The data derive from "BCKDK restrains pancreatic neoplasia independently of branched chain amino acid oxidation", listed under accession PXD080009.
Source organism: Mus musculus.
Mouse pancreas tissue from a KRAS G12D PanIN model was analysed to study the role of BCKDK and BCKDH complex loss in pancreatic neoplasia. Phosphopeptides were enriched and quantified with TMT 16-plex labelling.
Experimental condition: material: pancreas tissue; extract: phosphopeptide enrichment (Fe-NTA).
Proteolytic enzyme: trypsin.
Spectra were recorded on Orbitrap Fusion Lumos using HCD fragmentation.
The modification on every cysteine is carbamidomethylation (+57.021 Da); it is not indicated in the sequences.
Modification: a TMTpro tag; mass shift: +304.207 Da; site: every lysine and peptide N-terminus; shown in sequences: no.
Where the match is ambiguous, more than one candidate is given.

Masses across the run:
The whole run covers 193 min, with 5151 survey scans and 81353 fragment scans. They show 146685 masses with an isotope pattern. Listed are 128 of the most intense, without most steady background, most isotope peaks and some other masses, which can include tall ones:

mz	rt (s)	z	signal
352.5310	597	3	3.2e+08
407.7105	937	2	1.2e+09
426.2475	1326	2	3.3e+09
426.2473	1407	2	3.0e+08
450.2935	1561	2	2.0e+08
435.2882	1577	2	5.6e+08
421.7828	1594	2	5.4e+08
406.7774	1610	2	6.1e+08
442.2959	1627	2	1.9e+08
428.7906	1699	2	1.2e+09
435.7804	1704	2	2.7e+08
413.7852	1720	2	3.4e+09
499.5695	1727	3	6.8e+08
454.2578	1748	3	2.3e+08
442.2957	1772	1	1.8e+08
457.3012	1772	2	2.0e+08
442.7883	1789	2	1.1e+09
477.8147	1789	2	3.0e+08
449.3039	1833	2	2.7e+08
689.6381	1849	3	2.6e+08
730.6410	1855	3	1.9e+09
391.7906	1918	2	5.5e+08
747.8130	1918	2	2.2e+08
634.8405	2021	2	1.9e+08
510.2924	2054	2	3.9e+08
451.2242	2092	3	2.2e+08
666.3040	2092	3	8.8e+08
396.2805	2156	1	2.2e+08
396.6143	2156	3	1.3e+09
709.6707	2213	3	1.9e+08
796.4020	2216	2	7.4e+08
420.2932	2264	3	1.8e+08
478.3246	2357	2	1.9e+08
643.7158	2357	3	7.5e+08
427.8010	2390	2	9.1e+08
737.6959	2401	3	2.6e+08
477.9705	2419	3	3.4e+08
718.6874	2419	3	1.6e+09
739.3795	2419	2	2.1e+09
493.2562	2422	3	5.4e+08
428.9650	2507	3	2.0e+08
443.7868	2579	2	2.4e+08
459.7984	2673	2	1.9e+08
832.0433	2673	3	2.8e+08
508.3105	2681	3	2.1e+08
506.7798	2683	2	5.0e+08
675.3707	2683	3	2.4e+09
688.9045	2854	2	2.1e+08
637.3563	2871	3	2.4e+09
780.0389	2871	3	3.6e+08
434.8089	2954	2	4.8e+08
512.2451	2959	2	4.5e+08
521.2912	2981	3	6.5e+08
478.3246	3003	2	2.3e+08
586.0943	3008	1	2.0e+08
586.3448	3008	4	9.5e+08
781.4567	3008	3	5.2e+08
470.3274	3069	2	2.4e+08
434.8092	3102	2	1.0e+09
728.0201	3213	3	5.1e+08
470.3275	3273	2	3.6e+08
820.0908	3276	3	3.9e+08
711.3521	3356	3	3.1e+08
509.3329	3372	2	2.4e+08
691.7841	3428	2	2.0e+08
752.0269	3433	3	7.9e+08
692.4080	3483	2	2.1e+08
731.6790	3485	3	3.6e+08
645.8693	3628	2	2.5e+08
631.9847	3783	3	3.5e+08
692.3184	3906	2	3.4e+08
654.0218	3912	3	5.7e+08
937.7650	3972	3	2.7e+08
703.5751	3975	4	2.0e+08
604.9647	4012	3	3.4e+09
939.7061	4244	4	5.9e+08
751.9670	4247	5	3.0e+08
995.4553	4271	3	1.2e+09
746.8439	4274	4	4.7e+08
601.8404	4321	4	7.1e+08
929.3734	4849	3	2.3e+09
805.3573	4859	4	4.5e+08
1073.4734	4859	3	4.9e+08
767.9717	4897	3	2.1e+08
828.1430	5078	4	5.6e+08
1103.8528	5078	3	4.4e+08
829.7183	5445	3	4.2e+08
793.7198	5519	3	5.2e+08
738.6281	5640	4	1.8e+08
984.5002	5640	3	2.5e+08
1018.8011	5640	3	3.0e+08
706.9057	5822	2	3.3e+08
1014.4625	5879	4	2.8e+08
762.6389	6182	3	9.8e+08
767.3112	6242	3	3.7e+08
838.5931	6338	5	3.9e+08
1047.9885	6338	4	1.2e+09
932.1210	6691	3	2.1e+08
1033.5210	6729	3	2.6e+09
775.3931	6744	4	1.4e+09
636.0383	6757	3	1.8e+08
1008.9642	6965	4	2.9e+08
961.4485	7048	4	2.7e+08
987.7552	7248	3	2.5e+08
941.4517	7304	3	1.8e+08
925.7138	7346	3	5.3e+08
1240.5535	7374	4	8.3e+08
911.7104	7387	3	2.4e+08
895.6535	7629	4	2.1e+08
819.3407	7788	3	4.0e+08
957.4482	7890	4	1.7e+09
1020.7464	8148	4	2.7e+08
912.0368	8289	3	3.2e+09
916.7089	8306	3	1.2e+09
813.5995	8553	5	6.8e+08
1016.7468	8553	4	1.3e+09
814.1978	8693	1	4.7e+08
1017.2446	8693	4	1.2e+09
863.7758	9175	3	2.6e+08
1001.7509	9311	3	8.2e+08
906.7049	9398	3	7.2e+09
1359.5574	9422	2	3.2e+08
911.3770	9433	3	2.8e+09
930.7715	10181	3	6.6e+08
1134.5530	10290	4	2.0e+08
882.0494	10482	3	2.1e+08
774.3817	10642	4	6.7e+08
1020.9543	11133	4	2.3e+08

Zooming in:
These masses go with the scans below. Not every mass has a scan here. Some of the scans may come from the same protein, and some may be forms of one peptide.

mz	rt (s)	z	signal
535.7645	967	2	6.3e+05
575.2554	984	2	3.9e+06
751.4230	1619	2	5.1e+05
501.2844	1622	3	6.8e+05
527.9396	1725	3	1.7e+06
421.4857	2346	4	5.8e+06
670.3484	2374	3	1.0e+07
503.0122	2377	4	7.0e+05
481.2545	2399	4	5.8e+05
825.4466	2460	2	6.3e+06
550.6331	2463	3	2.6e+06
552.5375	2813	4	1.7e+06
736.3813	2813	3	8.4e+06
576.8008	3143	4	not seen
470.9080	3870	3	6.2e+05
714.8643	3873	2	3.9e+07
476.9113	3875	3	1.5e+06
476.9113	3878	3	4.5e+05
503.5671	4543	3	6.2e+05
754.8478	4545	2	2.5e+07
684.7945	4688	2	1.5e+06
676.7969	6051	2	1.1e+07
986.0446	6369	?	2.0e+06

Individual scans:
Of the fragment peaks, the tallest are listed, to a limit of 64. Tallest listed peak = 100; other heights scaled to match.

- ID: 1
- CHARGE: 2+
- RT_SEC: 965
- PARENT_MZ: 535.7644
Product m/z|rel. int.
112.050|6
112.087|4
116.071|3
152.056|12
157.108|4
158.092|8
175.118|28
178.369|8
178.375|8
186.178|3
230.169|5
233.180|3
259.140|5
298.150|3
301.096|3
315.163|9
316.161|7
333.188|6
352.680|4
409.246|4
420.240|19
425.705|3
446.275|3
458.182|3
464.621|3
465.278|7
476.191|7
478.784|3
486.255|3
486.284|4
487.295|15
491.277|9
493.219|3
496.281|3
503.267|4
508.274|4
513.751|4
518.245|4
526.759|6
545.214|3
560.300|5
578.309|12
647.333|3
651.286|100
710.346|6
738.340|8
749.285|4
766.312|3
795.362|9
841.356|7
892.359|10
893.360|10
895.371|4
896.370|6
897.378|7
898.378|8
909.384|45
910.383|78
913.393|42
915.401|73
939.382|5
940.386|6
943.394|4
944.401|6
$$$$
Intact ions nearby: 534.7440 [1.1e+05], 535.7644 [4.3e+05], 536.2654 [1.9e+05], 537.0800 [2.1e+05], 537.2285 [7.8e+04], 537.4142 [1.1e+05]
Best hit: N[Deamidated]ASCGTR
Match probability: 99%
From: Protein transport protein Sec61 subunit beta (Sec61b, Q9CQS8)
Marked peaks: y6 at 651.286 | y1 at 175.118 | b1 at 420.240 | b3 at 578.309 | b5 at 795.362 | b2 at 491.277 | y1-NH3 at 158.092 | b4 at 738.340 | y3-NH3 at 316.161 | y4-NH3 at 476.191 | y3 at 333.188 | precursor-H2O++ at 526.759 | a4 at 710.346 | y2-NH3 at 259.140 | b3-H2O at 560.300 | y1-H2O at 157.108 | Imm-R-NH3 at 112.087 | y4 at 493.219

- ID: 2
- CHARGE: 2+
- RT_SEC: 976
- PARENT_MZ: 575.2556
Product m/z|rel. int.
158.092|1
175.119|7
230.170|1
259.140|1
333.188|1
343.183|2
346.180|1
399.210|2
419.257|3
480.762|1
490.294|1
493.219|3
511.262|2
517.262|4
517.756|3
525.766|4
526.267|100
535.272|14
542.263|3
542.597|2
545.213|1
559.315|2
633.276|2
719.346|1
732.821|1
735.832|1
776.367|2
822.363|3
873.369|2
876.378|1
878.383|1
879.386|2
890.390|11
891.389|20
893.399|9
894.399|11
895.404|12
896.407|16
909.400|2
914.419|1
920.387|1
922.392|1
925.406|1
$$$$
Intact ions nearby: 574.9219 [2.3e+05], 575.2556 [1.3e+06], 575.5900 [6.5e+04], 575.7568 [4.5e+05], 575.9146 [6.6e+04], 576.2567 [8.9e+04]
Relative to scan 1, this peptide measures about 78.98 Da heavier. Shared peaks include scan 1's y1, y3 and y4.
Best hit: NAS[Phospho]CGTR
Match probability: 95%
From: Protein transport protein Sec61 subunit beta (Sec61b, Q9CQS8)
Marked peaks: precursor-H3PO4++ at 526.267 | y1 at 175.119 | y4 at 493.219 | b1 at 419.257 | b3-H3PO4 at 559.315 | y6-H3PO4 at 633.276 | b5-H3PO4 at 776.367 | b2 at 490.294 | y1-NH3 at 158.092 | b4-H3PO4 at 719.346 | y3 at 333.188 | y2-NH3 at 259.140

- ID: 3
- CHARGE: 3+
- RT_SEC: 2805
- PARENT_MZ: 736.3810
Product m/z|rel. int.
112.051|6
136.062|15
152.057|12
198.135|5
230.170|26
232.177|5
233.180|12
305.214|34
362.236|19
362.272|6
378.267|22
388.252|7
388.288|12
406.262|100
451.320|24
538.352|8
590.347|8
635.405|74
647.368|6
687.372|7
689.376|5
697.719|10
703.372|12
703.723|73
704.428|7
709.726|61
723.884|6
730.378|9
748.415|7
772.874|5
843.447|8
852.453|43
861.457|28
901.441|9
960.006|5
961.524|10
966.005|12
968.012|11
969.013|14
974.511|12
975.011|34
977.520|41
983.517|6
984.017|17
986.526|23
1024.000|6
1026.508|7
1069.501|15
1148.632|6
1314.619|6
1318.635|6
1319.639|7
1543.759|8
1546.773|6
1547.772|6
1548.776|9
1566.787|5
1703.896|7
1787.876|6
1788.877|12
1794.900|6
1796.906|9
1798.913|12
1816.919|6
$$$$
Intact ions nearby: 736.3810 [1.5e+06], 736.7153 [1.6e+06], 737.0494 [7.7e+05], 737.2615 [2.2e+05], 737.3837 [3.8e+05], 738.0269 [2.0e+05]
Best hit: TPSGTNVGSSGRS[Phospho]PSK
Match probability: 95%
From: Protein transport protein Sec61 subunit beta (Sec61b, Q9CQS8)
Marked peaks: b1 at 406.262 | y3 at 635.405 | precursor-H3PO4+++ at 703.723 | y15-H3PO4++ at 852.453 | whole tag at 305.214 | y1 at 451.320 | a1 at 378.267 | b12++ at 703.372 | b7 at 961.524 | y15++ at 901.441 | y2 at 538.352 | b3 at 590.347 | y4-H3PO4 at 704.428 | y15-H3PO4 at 1703.896 | b5 at 748.415 | y9-H3PO4 at 1148.632 | b4 at 647.368

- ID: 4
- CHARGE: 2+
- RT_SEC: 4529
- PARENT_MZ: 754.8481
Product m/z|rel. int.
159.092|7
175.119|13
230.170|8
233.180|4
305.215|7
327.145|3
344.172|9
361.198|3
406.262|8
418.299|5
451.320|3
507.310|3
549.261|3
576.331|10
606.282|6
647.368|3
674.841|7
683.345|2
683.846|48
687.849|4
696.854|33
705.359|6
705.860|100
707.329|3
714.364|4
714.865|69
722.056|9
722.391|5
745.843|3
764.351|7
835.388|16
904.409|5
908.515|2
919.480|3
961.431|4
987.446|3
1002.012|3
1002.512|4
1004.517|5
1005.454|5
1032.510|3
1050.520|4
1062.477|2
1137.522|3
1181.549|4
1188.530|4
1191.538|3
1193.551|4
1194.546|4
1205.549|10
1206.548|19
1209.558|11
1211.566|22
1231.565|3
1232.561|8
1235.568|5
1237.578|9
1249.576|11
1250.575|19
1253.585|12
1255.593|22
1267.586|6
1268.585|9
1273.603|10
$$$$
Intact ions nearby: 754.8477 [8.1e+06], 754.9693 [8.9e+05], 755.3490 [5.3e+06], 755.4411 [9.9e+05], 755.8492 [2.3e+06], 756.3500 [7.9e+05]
Best hit: TTS[Phospho]AGTGGMWR
Match probability: 99%
From: Protein transport protein Sec61 subunit beta (Sec61b, Q9CQS8)
Marked peaks: precursor-H3PO4++ at 705.860 | y8 at 835.388 | y1 at 175.119 | b3-H3PO4 at 576.331 | y2-NH3 at 344.172 | b1 at 406.262 | Imm-W at 159.092 | whole tag at 305.215 | y7 at 764.351 | y5 at 606.282 | y9-H3PO4 at 904.409 | y10-H3PO4 at 1005.454 | b9-H3PO4 at 1050.520 | b8-H3PO4 at 919.480 | precursor-H2O++ at 745.843 | y2 at 361.198 | y6 at 707.329 | y4 at 549.261 | b4-H3PO4 at 647.368 | b2 at 507.310

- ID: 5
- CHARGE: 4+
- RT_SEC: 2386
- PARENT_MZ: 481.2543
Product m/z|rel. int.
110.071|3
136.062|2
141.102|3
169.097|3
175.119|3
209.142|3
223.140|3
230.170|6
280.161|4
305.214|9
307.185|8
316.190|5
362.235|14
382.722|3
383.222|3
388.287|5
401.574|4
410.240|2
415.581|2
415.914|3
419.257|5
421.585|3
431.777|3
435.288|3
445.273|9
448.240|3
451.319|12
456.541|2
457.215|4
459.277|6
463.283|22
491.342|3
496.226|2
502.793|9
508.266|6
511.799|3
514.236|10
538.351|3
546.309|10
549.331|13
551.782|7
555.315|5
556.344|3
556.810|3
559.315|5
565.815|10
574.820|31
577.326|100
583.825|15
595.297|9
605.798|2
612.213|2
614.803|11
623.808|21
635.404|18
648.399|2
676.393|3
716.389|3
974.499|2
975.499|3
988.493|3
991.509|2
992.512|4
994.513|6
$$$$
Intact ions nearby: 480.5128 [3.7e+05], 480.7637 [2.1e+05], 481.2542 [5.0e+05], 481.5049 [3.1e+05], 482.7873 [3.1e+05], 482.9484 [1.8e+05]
Compared with scan 3, the neutral mass is about 285.13 Da lighter. The peaks in common include that scan's y1, y2 and y3. Moved by the same mass: that scan's b4 to 362.235 (b1 here), b5 to 463.283 (b2 here), b7 to 676.393 (b4 here).
Best hit: GTNVGSSGRS[Phospho]PSK
Match probability: 98%
From: Protein transport protein Sec61 subunit beta (Sec61b, Q9CQS8)
Marked peaks: b3 at 577.326 | y9-H3PO4++ at 574.820 | b2 at 463.283 | y9++ at 623.808 | y3 at 635.404 | b1 at 362.235 | a3 at 549.331 | y1 at 451.319 | y9-H2O++ at 614.803 | y8-H3PO4++ at 546.309 | y7-H3PO4++ at 502.793 | b2-H2O at 445.273 | y8++ at 595.297 | whole tag at 305.214 | y7++ at 551.782 | y6-H3PO4++ at 459.277 | y6++ at 508.266 | b3-H2O at 559.315 | b4 at 676.393 | a2 at 435.288 | b5-NH3 at 716.389 | y2 at 538.351 | a4 at 648.399

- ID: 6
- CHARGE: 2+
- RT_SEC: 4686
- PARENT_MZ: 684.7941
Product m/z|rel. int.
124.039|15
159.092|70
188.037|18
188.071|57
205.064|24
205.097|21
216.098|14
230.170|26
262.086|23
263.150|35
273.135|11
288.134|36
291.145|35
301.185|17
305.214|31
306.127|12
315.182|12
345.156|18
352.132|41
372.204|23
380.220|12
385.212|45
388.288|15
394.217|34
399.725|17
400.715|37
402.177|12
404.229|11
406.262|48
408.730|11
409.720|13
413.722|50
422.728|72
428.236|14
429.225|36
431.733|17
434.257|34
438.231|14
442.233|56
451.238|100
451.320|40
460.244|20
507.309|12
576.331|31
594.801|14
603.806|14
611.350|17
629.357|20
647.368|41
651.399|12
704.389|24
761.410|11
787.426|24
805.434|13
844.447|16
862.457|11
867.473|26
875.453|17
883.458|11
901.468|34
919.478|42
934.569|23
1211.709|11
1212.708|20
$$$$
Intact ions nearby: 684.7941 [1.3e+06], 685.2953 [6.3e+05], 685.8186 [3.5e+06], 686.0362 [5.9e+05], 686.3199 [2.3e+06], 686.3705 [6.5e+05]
Best hit: TTS[Phospho]AGTGGM[Oxidation]W
Match probability: 95%
From: Protein transport protein Sec61 subunit beta (Sec61b, Q9CQS8)
Marked peaks: Imm-W at 159.092 | b1 at 406.262 | b8-H3PO4 at 919.478 | y2 at 352.132 | b4-H3PO4 at 647.368 | y2-CH4SO at 288.134 | b3-H3PO4 at 576.331 | whole tag at 305.214 | b5-H3PO4 at 704.389 | GGM[Oxidation] internal at 262.086 | y1 at 205.097 | y3-CH4SO at 345.156 | GTG internal at 216.098 | b6-H3PO4 at 805.434 | y4-CH4SO at 402.177 | b2 at 507.309 | b7-H3PO4 at 862.457

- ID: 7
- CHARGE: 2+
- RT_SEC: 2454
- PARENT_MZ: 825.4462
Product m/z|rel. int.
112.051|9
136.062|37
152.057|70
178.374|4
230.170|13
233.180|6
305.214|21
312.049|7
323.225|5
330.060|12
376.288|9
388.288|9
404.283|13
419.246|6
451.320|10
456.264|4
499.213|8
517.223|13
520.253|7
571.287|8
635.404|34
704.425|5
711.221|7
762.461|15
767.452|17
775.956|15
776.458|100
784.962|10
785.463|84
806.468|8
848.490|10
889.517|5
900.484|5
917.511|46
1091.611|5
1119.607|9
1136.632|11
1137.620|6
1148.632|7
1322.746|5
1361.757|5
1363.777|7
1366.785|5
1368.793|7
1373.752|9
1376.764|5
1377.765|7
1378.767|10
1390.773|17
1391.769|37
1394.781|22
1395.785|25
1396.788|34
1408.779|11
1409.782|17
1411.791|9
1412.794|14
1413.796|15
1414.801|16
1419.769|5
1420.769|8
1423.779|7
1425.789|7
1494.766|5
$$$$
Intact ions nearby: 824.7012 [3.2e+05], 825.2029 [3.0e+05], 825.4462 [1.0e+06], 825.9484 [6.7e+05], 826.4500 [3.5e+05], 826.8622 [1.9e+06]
Compared with scan 5, this peptide measures about 272.11 Da lighter. Shared peaks include scan 5's y1 and y3. Shifted by that mass: scan 5's b4 to 404.283 (b1 here).
Best hit: VGSSGRS[Phospho]PSK
Match probability: 98%
From: Protein transport protein Sec61 subunit beta (Sec61b, Q9CQS8)
Marked peaks: precursor-H3PO4++ at 776.458 | b7-H3PO4 at 917.511 | y3 at 635.404 | whole tag at 305.214 | b1 at 404.283 | b6 at 848.490 | y1 at 451.320 | a1 at 376.288 | y9-H3PO4 at 1148.632 | y8-H3PO4 at 1091.611 | y4-H3PO4 at 704.425

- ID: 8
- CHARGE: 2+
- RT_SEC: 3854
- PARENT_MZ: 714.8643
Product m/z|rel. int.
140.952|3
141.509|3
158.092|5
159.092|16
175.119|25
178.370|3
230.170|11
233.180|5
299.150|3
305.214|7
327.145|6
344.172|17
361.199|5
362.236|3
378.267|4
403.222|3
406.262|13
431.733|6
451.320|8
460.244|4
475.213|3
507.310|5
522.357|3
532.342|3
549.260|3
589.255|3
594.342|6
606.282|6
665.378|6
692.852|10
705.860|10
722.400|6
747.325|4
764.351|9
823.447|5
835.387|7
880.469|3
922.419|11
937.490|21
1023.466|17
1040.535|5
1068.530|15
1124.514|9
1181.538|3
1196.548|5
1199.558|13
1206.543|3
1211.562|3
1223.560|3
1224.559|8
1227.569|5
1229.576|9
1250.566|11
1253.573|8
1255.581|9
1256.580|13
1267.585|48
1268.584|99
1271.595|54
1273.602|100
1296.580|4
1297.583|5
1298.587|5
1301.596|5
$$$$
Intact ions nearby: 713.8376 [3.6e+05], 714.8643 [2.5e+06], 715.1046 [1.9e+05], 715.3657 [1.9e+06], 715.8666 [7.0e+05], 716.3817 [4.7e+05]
Against scan 4, this peptide measures about 79.97 Da lighter. Recurring here: that scan's b1, b2, y1, y2, y4, y5, y7 and y8.
Best hit: TTSAGTGGMWR
Match probability: 99%
From: Protein transport protein Sec61 subunit beta (Sec61b, Q9CQS8)
Marked peaks: y1 at 175.119 | b8 at 937.490 | y10 at 1023.466 | y2-NH3 at 344.172 | Imm-W at 159.092 | b9 at 1068.530 | b1 at 406.262 | y9 at 922.419 | precursor-H2O++ at 705.860 | y7 at 764.351 | y8 at 835.387 | whole tag at 305.214 | b4 at 665.378 | y5 at 606.282 | b3 at 594.342 | b5 at 722.400 | a9 at 1040.535 | b2 at 507.310 | b6 at 823.447 | y1-NH3 at 158.092 | y2 at 361.199 | y7-NH3 at 747.325 | a1 at 378.267 | y3-NH3 at 475.213 | b7 at 880.469 | y5-NH3 at 589.255 | y4 at 549.260

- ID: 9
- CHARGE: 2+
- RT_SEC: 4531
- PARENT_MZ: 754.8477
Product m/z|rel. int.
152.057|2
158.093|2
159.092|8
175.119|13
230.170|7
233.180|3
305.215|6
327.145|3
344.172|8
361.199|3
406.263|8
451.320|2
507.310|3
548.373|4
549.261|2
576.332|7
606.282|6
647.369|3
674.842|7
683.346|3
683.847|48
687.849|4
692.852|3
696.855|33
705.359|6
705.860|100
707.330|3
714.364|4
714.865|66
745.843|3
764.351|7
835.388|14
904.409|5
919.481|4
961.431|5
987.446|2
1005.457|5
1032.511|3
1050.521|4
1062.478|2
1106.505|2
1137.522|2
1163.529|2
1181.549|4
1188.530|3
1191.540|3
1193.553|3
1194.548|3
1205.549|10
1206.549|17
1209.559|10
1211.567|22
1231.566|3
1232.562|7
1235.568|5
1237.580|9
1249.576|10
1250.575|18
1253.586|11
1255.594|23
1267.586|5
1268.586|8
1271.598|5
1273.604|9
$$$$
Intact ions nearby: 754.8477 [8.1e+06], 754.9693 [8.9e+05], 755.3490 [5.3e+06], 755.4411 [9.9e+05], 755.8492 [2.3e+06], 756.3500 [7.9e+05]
The same precursor as scan 4 and at about the same time. Shared peaks include that scan's b2, y1, y2, y4, y5, y6, y7 and y8.
Best hit: TTS[Phospho]AGTGGMWR
Match probability: 99%
From: Protein transport protein Sec61 subunit beta (Sec61b, Q9CQS8)
Marked peaks: precursor-H3PO4++ at 705.860 | y8 at 835.388 | y1 at 175.119 | y2-NH3 at 344.172 | Imm-W at 159.092 | b1 at 406.263 | y7 at 764.351 | b3-H3PO4 at 576.332 | whole tag at 305.215 | y5 at 606.282 | y9-H3PO4 at 904.409 | y10-H3PO4 at 1005.457 | b8-H3PO4 at 919.481 | b9-H3PO4 at 1050.521 | precursor-H2O++ at 745.843 | y6 at 707.330 | b4-H3PO4 at 647.369 | y2 at 361.199 | b2 at 507.310 | y4 at 549.261 | y1-NH3 at 158.093

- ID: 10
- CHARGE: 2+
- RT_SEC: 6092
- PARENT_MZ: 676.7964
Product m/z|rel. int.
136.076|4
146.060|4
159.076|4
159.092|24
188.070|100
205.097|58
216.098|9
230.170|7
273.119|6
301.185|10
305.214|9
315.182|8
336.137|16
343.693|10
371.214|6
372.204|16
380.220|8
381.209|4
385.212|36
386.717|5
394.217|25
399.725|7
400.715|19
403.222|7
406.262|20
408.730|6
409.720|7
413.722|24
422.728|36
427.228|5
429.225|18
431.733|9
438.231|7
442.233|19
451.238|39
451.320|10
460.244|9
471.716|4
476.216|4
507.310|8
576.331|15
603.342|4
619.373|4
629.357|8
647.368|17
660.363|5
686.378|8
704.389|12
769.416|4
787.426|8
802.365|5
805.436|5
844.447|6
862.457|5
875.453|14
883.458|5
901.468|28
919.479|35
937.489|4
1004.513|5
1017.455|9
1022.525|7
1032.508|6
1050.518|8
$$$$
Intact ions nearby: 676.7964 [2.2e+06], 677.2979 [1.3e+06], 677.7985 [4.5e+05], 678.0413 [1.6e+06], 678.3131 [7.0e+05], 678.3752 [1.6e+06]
Relative to scan 6, this peptide measures about 16.00 Da lighter. Recurring here: that scan's b1, b2 and y1. Moved by the same mass: that scan's y2 to 336.137.
Best hit: TTS[Phospho]AGTGGMW
Match probability: 95%
From: Protein transport protein Sec61 subunit beta (Sec61b, Q9CQS8)
Marked peaks: y1 at 205.097 | b8-H3PO4 at 919.479 | Imm-W at 159.092 | b1 at 406.262 | b4-H3PO4 at 647.368 | y2 at 336.137 | b3-H3PO4 at 576.331 | b5-H3PO4 at 704.389 | GTG internal at 216.098 | b8 at 1017.455 | whole tag at 305.214 | b9-H3PO4 at 1050.518 | b2 at 507.310 | GTGG internal at 273.119 | b7-H3PO4 at 862.457 | b5 at 802.365 | b6-H3PO4 at 805.436

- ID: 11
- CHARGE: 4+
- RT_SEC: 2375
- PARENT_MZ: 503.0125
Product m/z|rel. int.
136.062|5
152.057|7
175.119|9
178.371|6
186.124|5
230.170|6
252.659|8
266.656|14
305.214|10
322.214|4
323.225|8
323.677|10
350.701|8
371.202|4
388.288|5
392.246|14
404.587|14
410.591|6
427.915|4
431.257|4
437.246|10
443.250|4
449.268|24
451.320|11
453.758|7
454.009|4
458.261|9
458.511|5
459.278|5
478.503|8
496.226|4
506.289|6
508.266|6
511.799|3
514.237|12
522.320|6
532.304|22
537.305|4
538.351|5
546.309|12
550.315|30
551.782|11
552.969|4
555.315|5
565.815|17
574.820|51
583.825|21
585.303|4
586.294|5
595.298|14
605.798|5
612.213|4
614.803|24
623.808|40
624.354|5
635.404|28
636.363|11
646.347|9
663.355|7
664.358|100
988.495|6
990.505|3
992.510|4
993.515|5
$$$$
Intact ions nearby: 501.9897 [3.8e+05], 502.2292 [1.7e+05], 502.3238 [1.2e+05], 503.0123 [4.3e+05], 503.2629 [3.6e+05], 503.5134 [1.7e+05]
Against scan 5, this peptide measures about 87.03 Da heavier. Shared peaks include that scan's y1, y2, y3, y6++, y7++, y8++ and y9++. Moved by the same mass: that scan's b1 to 449.268 (b2 here), b2 to 550.315 (b3 here), b3 to 664.358 (b4 here).
Best hit: SGTNVGSSGRS[Phospho]PSK
Match probability: 95%
From: Protein transport protein Sec61 subunit beta (Sec61b, Q9CQS8)
Marked peaks: b4 at 664.358 | y9-H3PO4++ at 574.820 | y9++ at 623.808 | b3 at 550.315 | y3 at 635.404 | b2 at 449.268 | y9-H2O++ at 614.803 | b3-H2O at 532.304 | b1 at 392.246 | y8++ at 595.298 | y8-H3PO4++ at 546.309 | y7++ at 551.782 | a4 at 636.363 | y1 at 451.320 | whole tag at 305.214 | b4-H2O at 646.347 | y6++ at 508.266 | a3 at 522.320 | y6-H3PO4++ at 459.278 | y10-H3PO4++ at 624.354 | y2 at 538.351 | y8-H2O++ at 586.294 | b2-H2O at 431.257

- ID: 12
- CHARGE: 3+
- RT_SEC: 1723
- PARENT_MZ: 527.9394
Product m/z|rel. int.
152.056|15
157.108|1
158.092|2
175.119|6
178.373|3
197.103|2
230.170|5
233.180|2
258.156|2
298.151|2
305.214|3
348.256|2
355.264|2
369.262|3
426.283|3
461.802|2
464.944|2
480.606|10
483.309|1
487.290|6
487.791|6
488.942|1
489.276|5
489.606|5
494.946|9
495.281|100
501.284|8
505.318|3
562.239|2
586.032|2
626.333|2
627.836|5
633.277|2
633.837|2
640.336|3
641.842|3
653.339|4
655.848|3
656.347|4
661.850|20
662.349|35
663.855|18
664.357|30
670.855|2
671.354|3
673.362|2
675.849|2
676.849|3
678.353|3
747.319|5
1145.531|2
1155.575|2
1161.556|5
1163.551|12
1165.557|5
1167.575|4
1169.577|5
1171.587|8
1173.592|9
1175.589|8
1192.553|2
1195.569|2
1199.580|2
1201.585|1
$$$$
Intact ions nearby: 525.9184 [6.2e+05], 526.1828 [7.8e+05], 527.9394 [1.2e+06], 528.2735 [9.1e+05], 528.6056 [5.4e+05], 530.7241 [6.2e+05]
Best hit: KNASCGT[Phospho]R
Match probability: 95%
From: Protein transport protein Sec61 subunit beta (Sec61b, Q9CQS8)
Marked peaks: precursor-H3PO4+++ at 495.281 | y1 at 175.119 | y7-H3PO4 at 747.319 | b4++ at 505.318 | whole tag at 305.214 | b2++ at 426.283 | b1++ at 369.262 | y5-H3PO4 at 562.239 | y2-H3PO4 at 258.156 | b3++ at 461.802 | y6-H3PO4 at 633.277 | y1-NH3 at 158.092 | y1-H2O at 157.108

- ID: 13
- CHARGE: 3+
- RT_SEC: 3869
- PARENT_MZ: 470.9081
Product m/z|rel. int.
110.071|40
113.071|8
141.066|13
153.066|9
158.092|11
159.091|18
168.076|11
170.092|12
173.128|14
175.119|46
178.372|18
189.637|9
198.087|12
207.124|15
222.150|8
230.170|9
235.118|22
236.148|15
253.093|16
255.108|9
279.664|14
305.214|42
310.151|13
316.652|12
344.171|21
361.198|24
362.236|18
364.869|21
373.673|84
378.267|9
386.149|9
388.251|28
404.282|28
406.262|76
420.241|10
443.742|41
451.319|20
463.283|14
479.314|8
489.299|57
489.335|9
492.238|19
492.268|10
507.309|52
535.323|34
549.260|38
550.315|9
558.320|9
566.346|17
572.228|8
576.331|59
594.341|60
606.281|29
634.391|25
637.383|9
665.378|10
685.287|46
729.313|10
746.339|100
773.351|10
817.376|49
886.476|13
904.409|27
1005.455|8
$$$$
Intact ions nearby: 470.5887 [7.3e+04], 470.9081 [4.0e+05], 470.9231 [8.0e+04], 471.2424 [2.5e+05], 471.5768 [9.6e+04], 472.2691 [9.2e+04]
Relative to scan 8, this peptide measures about 18.01 Da lighter. The peaks in common include scan 8's b1, b2, b3, b4, y1, y2, y4 and y5. Shifted by that mass: that scan's y7 to 746.339, y8 to 817.376, y9 to 904.409, y10 to 1005.455.
Best hit: TTSAGT[Dehydrated]GGMWR
Match probability: 90%
From: Protein transport protein Sec61 subunit beta (Sec61b, Q9CQS8)
Marked peaks: y7 at 746.339 | y7++ at 373.673 | b1 at 406.262 | b3 at 594.341 | b3-H2O at 576.331 | b2-H2O at 489.299 | b2 at 507.309 | y8 at 817.376 | y1 at 175.119 | whole tag at 305.214 | y4 at 549.260 | y5 at 606.281 | y9 at 904.409 | y2 at 361.198 | y2-NH3 at 344.171 | y3 at 492.238 | Imm-W at 159.091 | a3 at 566.346 | GT[Dehydrated] internal at 141.066 | GT[Dehydrated]G internal at 198.087 | y1-NH3 at 158.092 | y7-NH3 at 729.313 | b4 at 665.378 | a1 at 378.267 | GT[Dehydrated]GG internal at 255.108 | a4 at 637.383 | GT[Dehydrated]-CO internal at 113.071 | a2 at 479.314 | y10 at 1005.455

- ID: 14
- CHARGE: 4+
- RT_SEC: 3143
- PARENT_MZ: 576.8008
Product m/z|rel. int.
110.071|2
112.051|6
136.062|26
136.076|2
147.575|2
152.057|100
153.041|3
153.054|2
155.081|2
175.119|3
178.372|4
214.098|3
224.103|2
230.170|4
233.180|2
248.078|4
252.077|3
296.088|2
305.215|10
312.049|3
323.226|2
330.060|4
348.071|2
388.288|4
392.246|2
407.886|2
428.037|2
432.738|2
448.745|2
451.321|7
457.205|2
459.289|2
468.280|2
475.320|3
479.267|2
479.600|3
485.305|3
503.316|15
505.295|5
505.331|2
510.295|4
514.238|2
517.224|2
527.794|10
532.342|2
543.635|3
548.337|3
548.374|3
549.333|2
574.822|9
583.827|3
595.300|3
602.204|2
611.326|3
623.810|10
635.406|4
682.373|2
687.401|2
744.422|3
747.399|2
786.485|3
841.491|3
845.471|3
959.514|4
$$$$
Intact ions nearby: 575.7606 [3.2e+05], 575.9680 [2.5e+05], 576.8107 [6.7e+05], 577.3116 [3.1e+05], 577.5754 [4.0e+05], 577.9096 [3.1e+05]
Relative to scan 3, this peptide measures about 97.05 Da heavier. Recurring here: scan 3's y1 and y3. Moved by the same mass: scan 3's b1 to 503.316 (b2 here), b3 to 687.401 (b4 here), b4 to 744.422 (b5 here), b5 to 845.471 (b6 here).
Best hit: PTPSGTNVGSSGRS[Phospho]PSK
Match probability: 50%
Close rivals: PTPSGTNVGS[Phospho]SGRSPSK (confidence 25%); PTPSGTNVGSS[Phospho]GRSPSK (confidence 20%)
The peaks do not settle the modification site.
From: Protein transport protein Sec61 subunit beta (Sec61b, Q9CQS8)
Marked peaks, taking the likeliest candidate: b2 at 503.316 | y9++ at 623.810 | whole tag at 305.215 | y9-H3PO4++ at 574.822 | y1 at 451.321 | y3 at 635.406 | b7 at 959.514 | b2-H2O at 485.305 | y8++ at 595.300 | b6 at 845.471 | a2 at 475.320 | b5 at 744.422 | b4 at 687.401

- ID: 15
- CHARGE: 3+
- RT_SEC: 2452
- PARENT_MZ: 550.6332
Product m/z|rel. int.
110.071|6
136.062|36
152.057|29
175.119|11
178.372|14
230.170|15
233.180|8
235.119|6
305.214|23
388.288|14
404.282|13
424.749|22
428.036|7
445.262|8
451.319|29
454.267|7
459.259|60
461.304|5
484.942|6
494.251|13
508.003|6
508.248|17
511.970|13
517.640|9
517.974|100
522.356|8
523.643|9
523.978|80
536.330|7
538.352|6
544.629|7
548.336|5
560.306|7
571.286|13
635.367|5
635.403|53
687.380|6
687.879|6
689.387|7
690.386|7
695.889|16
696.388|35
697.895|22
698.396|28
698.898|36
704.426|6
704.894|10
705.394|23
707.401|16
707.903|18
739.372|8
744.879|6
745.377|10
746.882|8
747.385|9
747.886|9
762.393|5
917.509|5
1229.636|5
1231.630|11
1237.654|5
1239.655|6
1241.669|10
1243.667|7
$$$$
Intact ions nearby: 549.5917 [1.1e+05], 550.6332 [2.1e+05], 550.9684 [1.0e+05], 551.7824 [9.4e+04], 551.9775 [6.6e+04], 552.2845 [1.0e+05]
Same neutral mass as scan 7, in a different charge state and at about the same time. Recurring here: scan 7's b1, y1 and y3.
Best hit: VGSSGRS[Phospho]PSK
Match probability: 99%
From: Protein transport protein Sec61 subunit beta (Sec61b, Q9CQS8)
Marked peaks: precursor-H3PO4+++ at 517.974 | b7-H3PO4++ at 459.259 | y3 at 635.403 | y1 at 451.319 | whole tag at 305.214 | b6++ at 424.749 | b7++ at 508.248 | b1 at 404.282 | precursor-H2O+++ at 544.629 | y2 at 538.352 | y4-H3PO4 at 704.426 | b2 at 461.304 | b7-H3PO4 at 917.509 | b3 at 548.336 | b4 at 635.367

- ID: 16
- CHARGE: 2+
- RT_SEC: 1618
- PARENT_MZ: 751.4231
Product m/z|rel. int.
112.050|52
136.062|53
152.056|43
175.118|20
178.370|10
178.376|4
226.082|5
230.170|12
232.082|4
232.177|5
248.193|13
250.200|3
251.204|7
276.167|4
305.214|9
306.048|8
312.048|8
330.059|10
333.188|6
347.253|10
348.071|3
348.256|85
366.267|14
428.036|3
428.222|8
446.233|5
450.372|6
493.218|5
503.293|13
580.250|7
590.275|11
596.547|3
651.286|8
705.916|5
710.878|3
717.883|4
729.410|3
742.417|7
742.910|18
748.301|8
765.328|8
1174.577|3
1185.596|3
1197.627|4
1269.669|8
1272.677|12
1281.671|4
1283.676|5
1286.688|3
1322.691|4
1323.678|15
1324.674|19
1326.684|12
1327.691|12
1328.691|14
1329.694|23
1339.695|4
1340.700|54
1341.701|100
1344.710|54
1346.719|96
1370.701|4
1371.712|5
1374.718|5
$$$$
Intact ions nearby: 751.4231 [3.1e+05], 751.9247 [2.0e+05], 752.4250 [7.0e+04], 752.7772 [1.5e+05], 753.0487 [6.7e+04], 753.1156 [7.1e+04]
Compared with scan 2, the neutral mass is about 352.34 Da heavier. Recurring here: that scan's y1, y3 and y4.
Best hit: KNASCGTR
Match probability: 90%
From: Protein transport protein Sec61 subunit beta (Sec61b, Q9CQS8)
Marked peaks: y1 at 175.118 | precursor-NH3++ at 742.910 | whole tag at 305.214 | y6 at 651.286 | y7 at 765.328 | y7-NH3 at 748.301 | precursor-H2O++ at 742.417 | y5 at 580.250 | y3 at 333.188 | y4 at 493.218 | y2 at 276.167

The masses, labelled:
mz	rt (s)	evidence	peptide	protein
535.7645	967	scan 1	N[Deamidated]ASCGTR	Sec61b
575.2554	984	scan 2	NAS[Phospho]CGTR	Sec61b
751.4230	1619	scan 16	KNASCGTR	Sec61b
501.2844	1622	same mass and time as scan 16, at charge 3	KNASCGTR	Sec61b
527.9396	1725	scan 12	KNASCGT[Phospho]R	Sec61b
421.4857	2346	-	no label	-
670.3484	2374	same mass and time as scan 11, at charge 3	SGTNVGSSGRS[Phospho]PSK	Sec61b
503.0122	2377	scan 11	SGTNVGSSGRS[Phospho]PSK	Sec61b
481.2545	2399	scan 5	GTNVGSSGRS[Phospho]PSK	Sec61b
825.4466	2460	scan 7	VGSSGRS[Phospho]PSK	Sec61b
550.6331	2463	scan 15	VGSSGRS[Phospho]PSK	Sec61b
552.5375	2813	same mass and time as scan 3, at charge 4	TPSGTNVGSSGRS[Phospho]PSK	Sec61b
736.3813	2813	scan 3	TPSGTNVGSSGRS[Phospho]PSK	Sec61b
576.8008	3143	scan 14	PTPSGTNVGSSGRS[Phospho]PSK (site uncertain)	Sec61b
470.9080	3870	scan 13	TTSAGT[Dehydrated]GGMWR	Sec61b
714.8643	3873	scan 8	TTSAGTGGMWR	Sec61b
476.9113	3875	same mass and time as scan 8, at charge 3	TTSAGTGGMWR	Sec61b
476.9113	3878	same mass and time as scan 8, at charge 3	TTSAGTGGMWR	Sec61b
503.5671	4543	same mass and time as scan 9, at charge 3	TTS[Phospho]AGTGGMWR	Sec61b
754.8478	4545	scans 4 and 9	TTS[Phospho]AGTGGMWR	Sec61b
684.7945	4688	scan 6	TTS[Phospho]AGTGGM[Oxidation]W	Sec61b
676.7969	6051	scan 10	TTS[Phospho]AGTGGMW	Sec61b
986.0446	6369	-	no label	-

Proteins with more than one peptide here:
- Scans 1, 2, 3, 4, 5, 6, 7, 8, 9, 10, 11, 12, 13, 14, 15 and 16: 9 peptides of Protein transport protein Sec61 subunit beta (Sec61b, Q9CQS8). These scans cover residues 4-20, 35-42 and 47-57 of its 96 residues.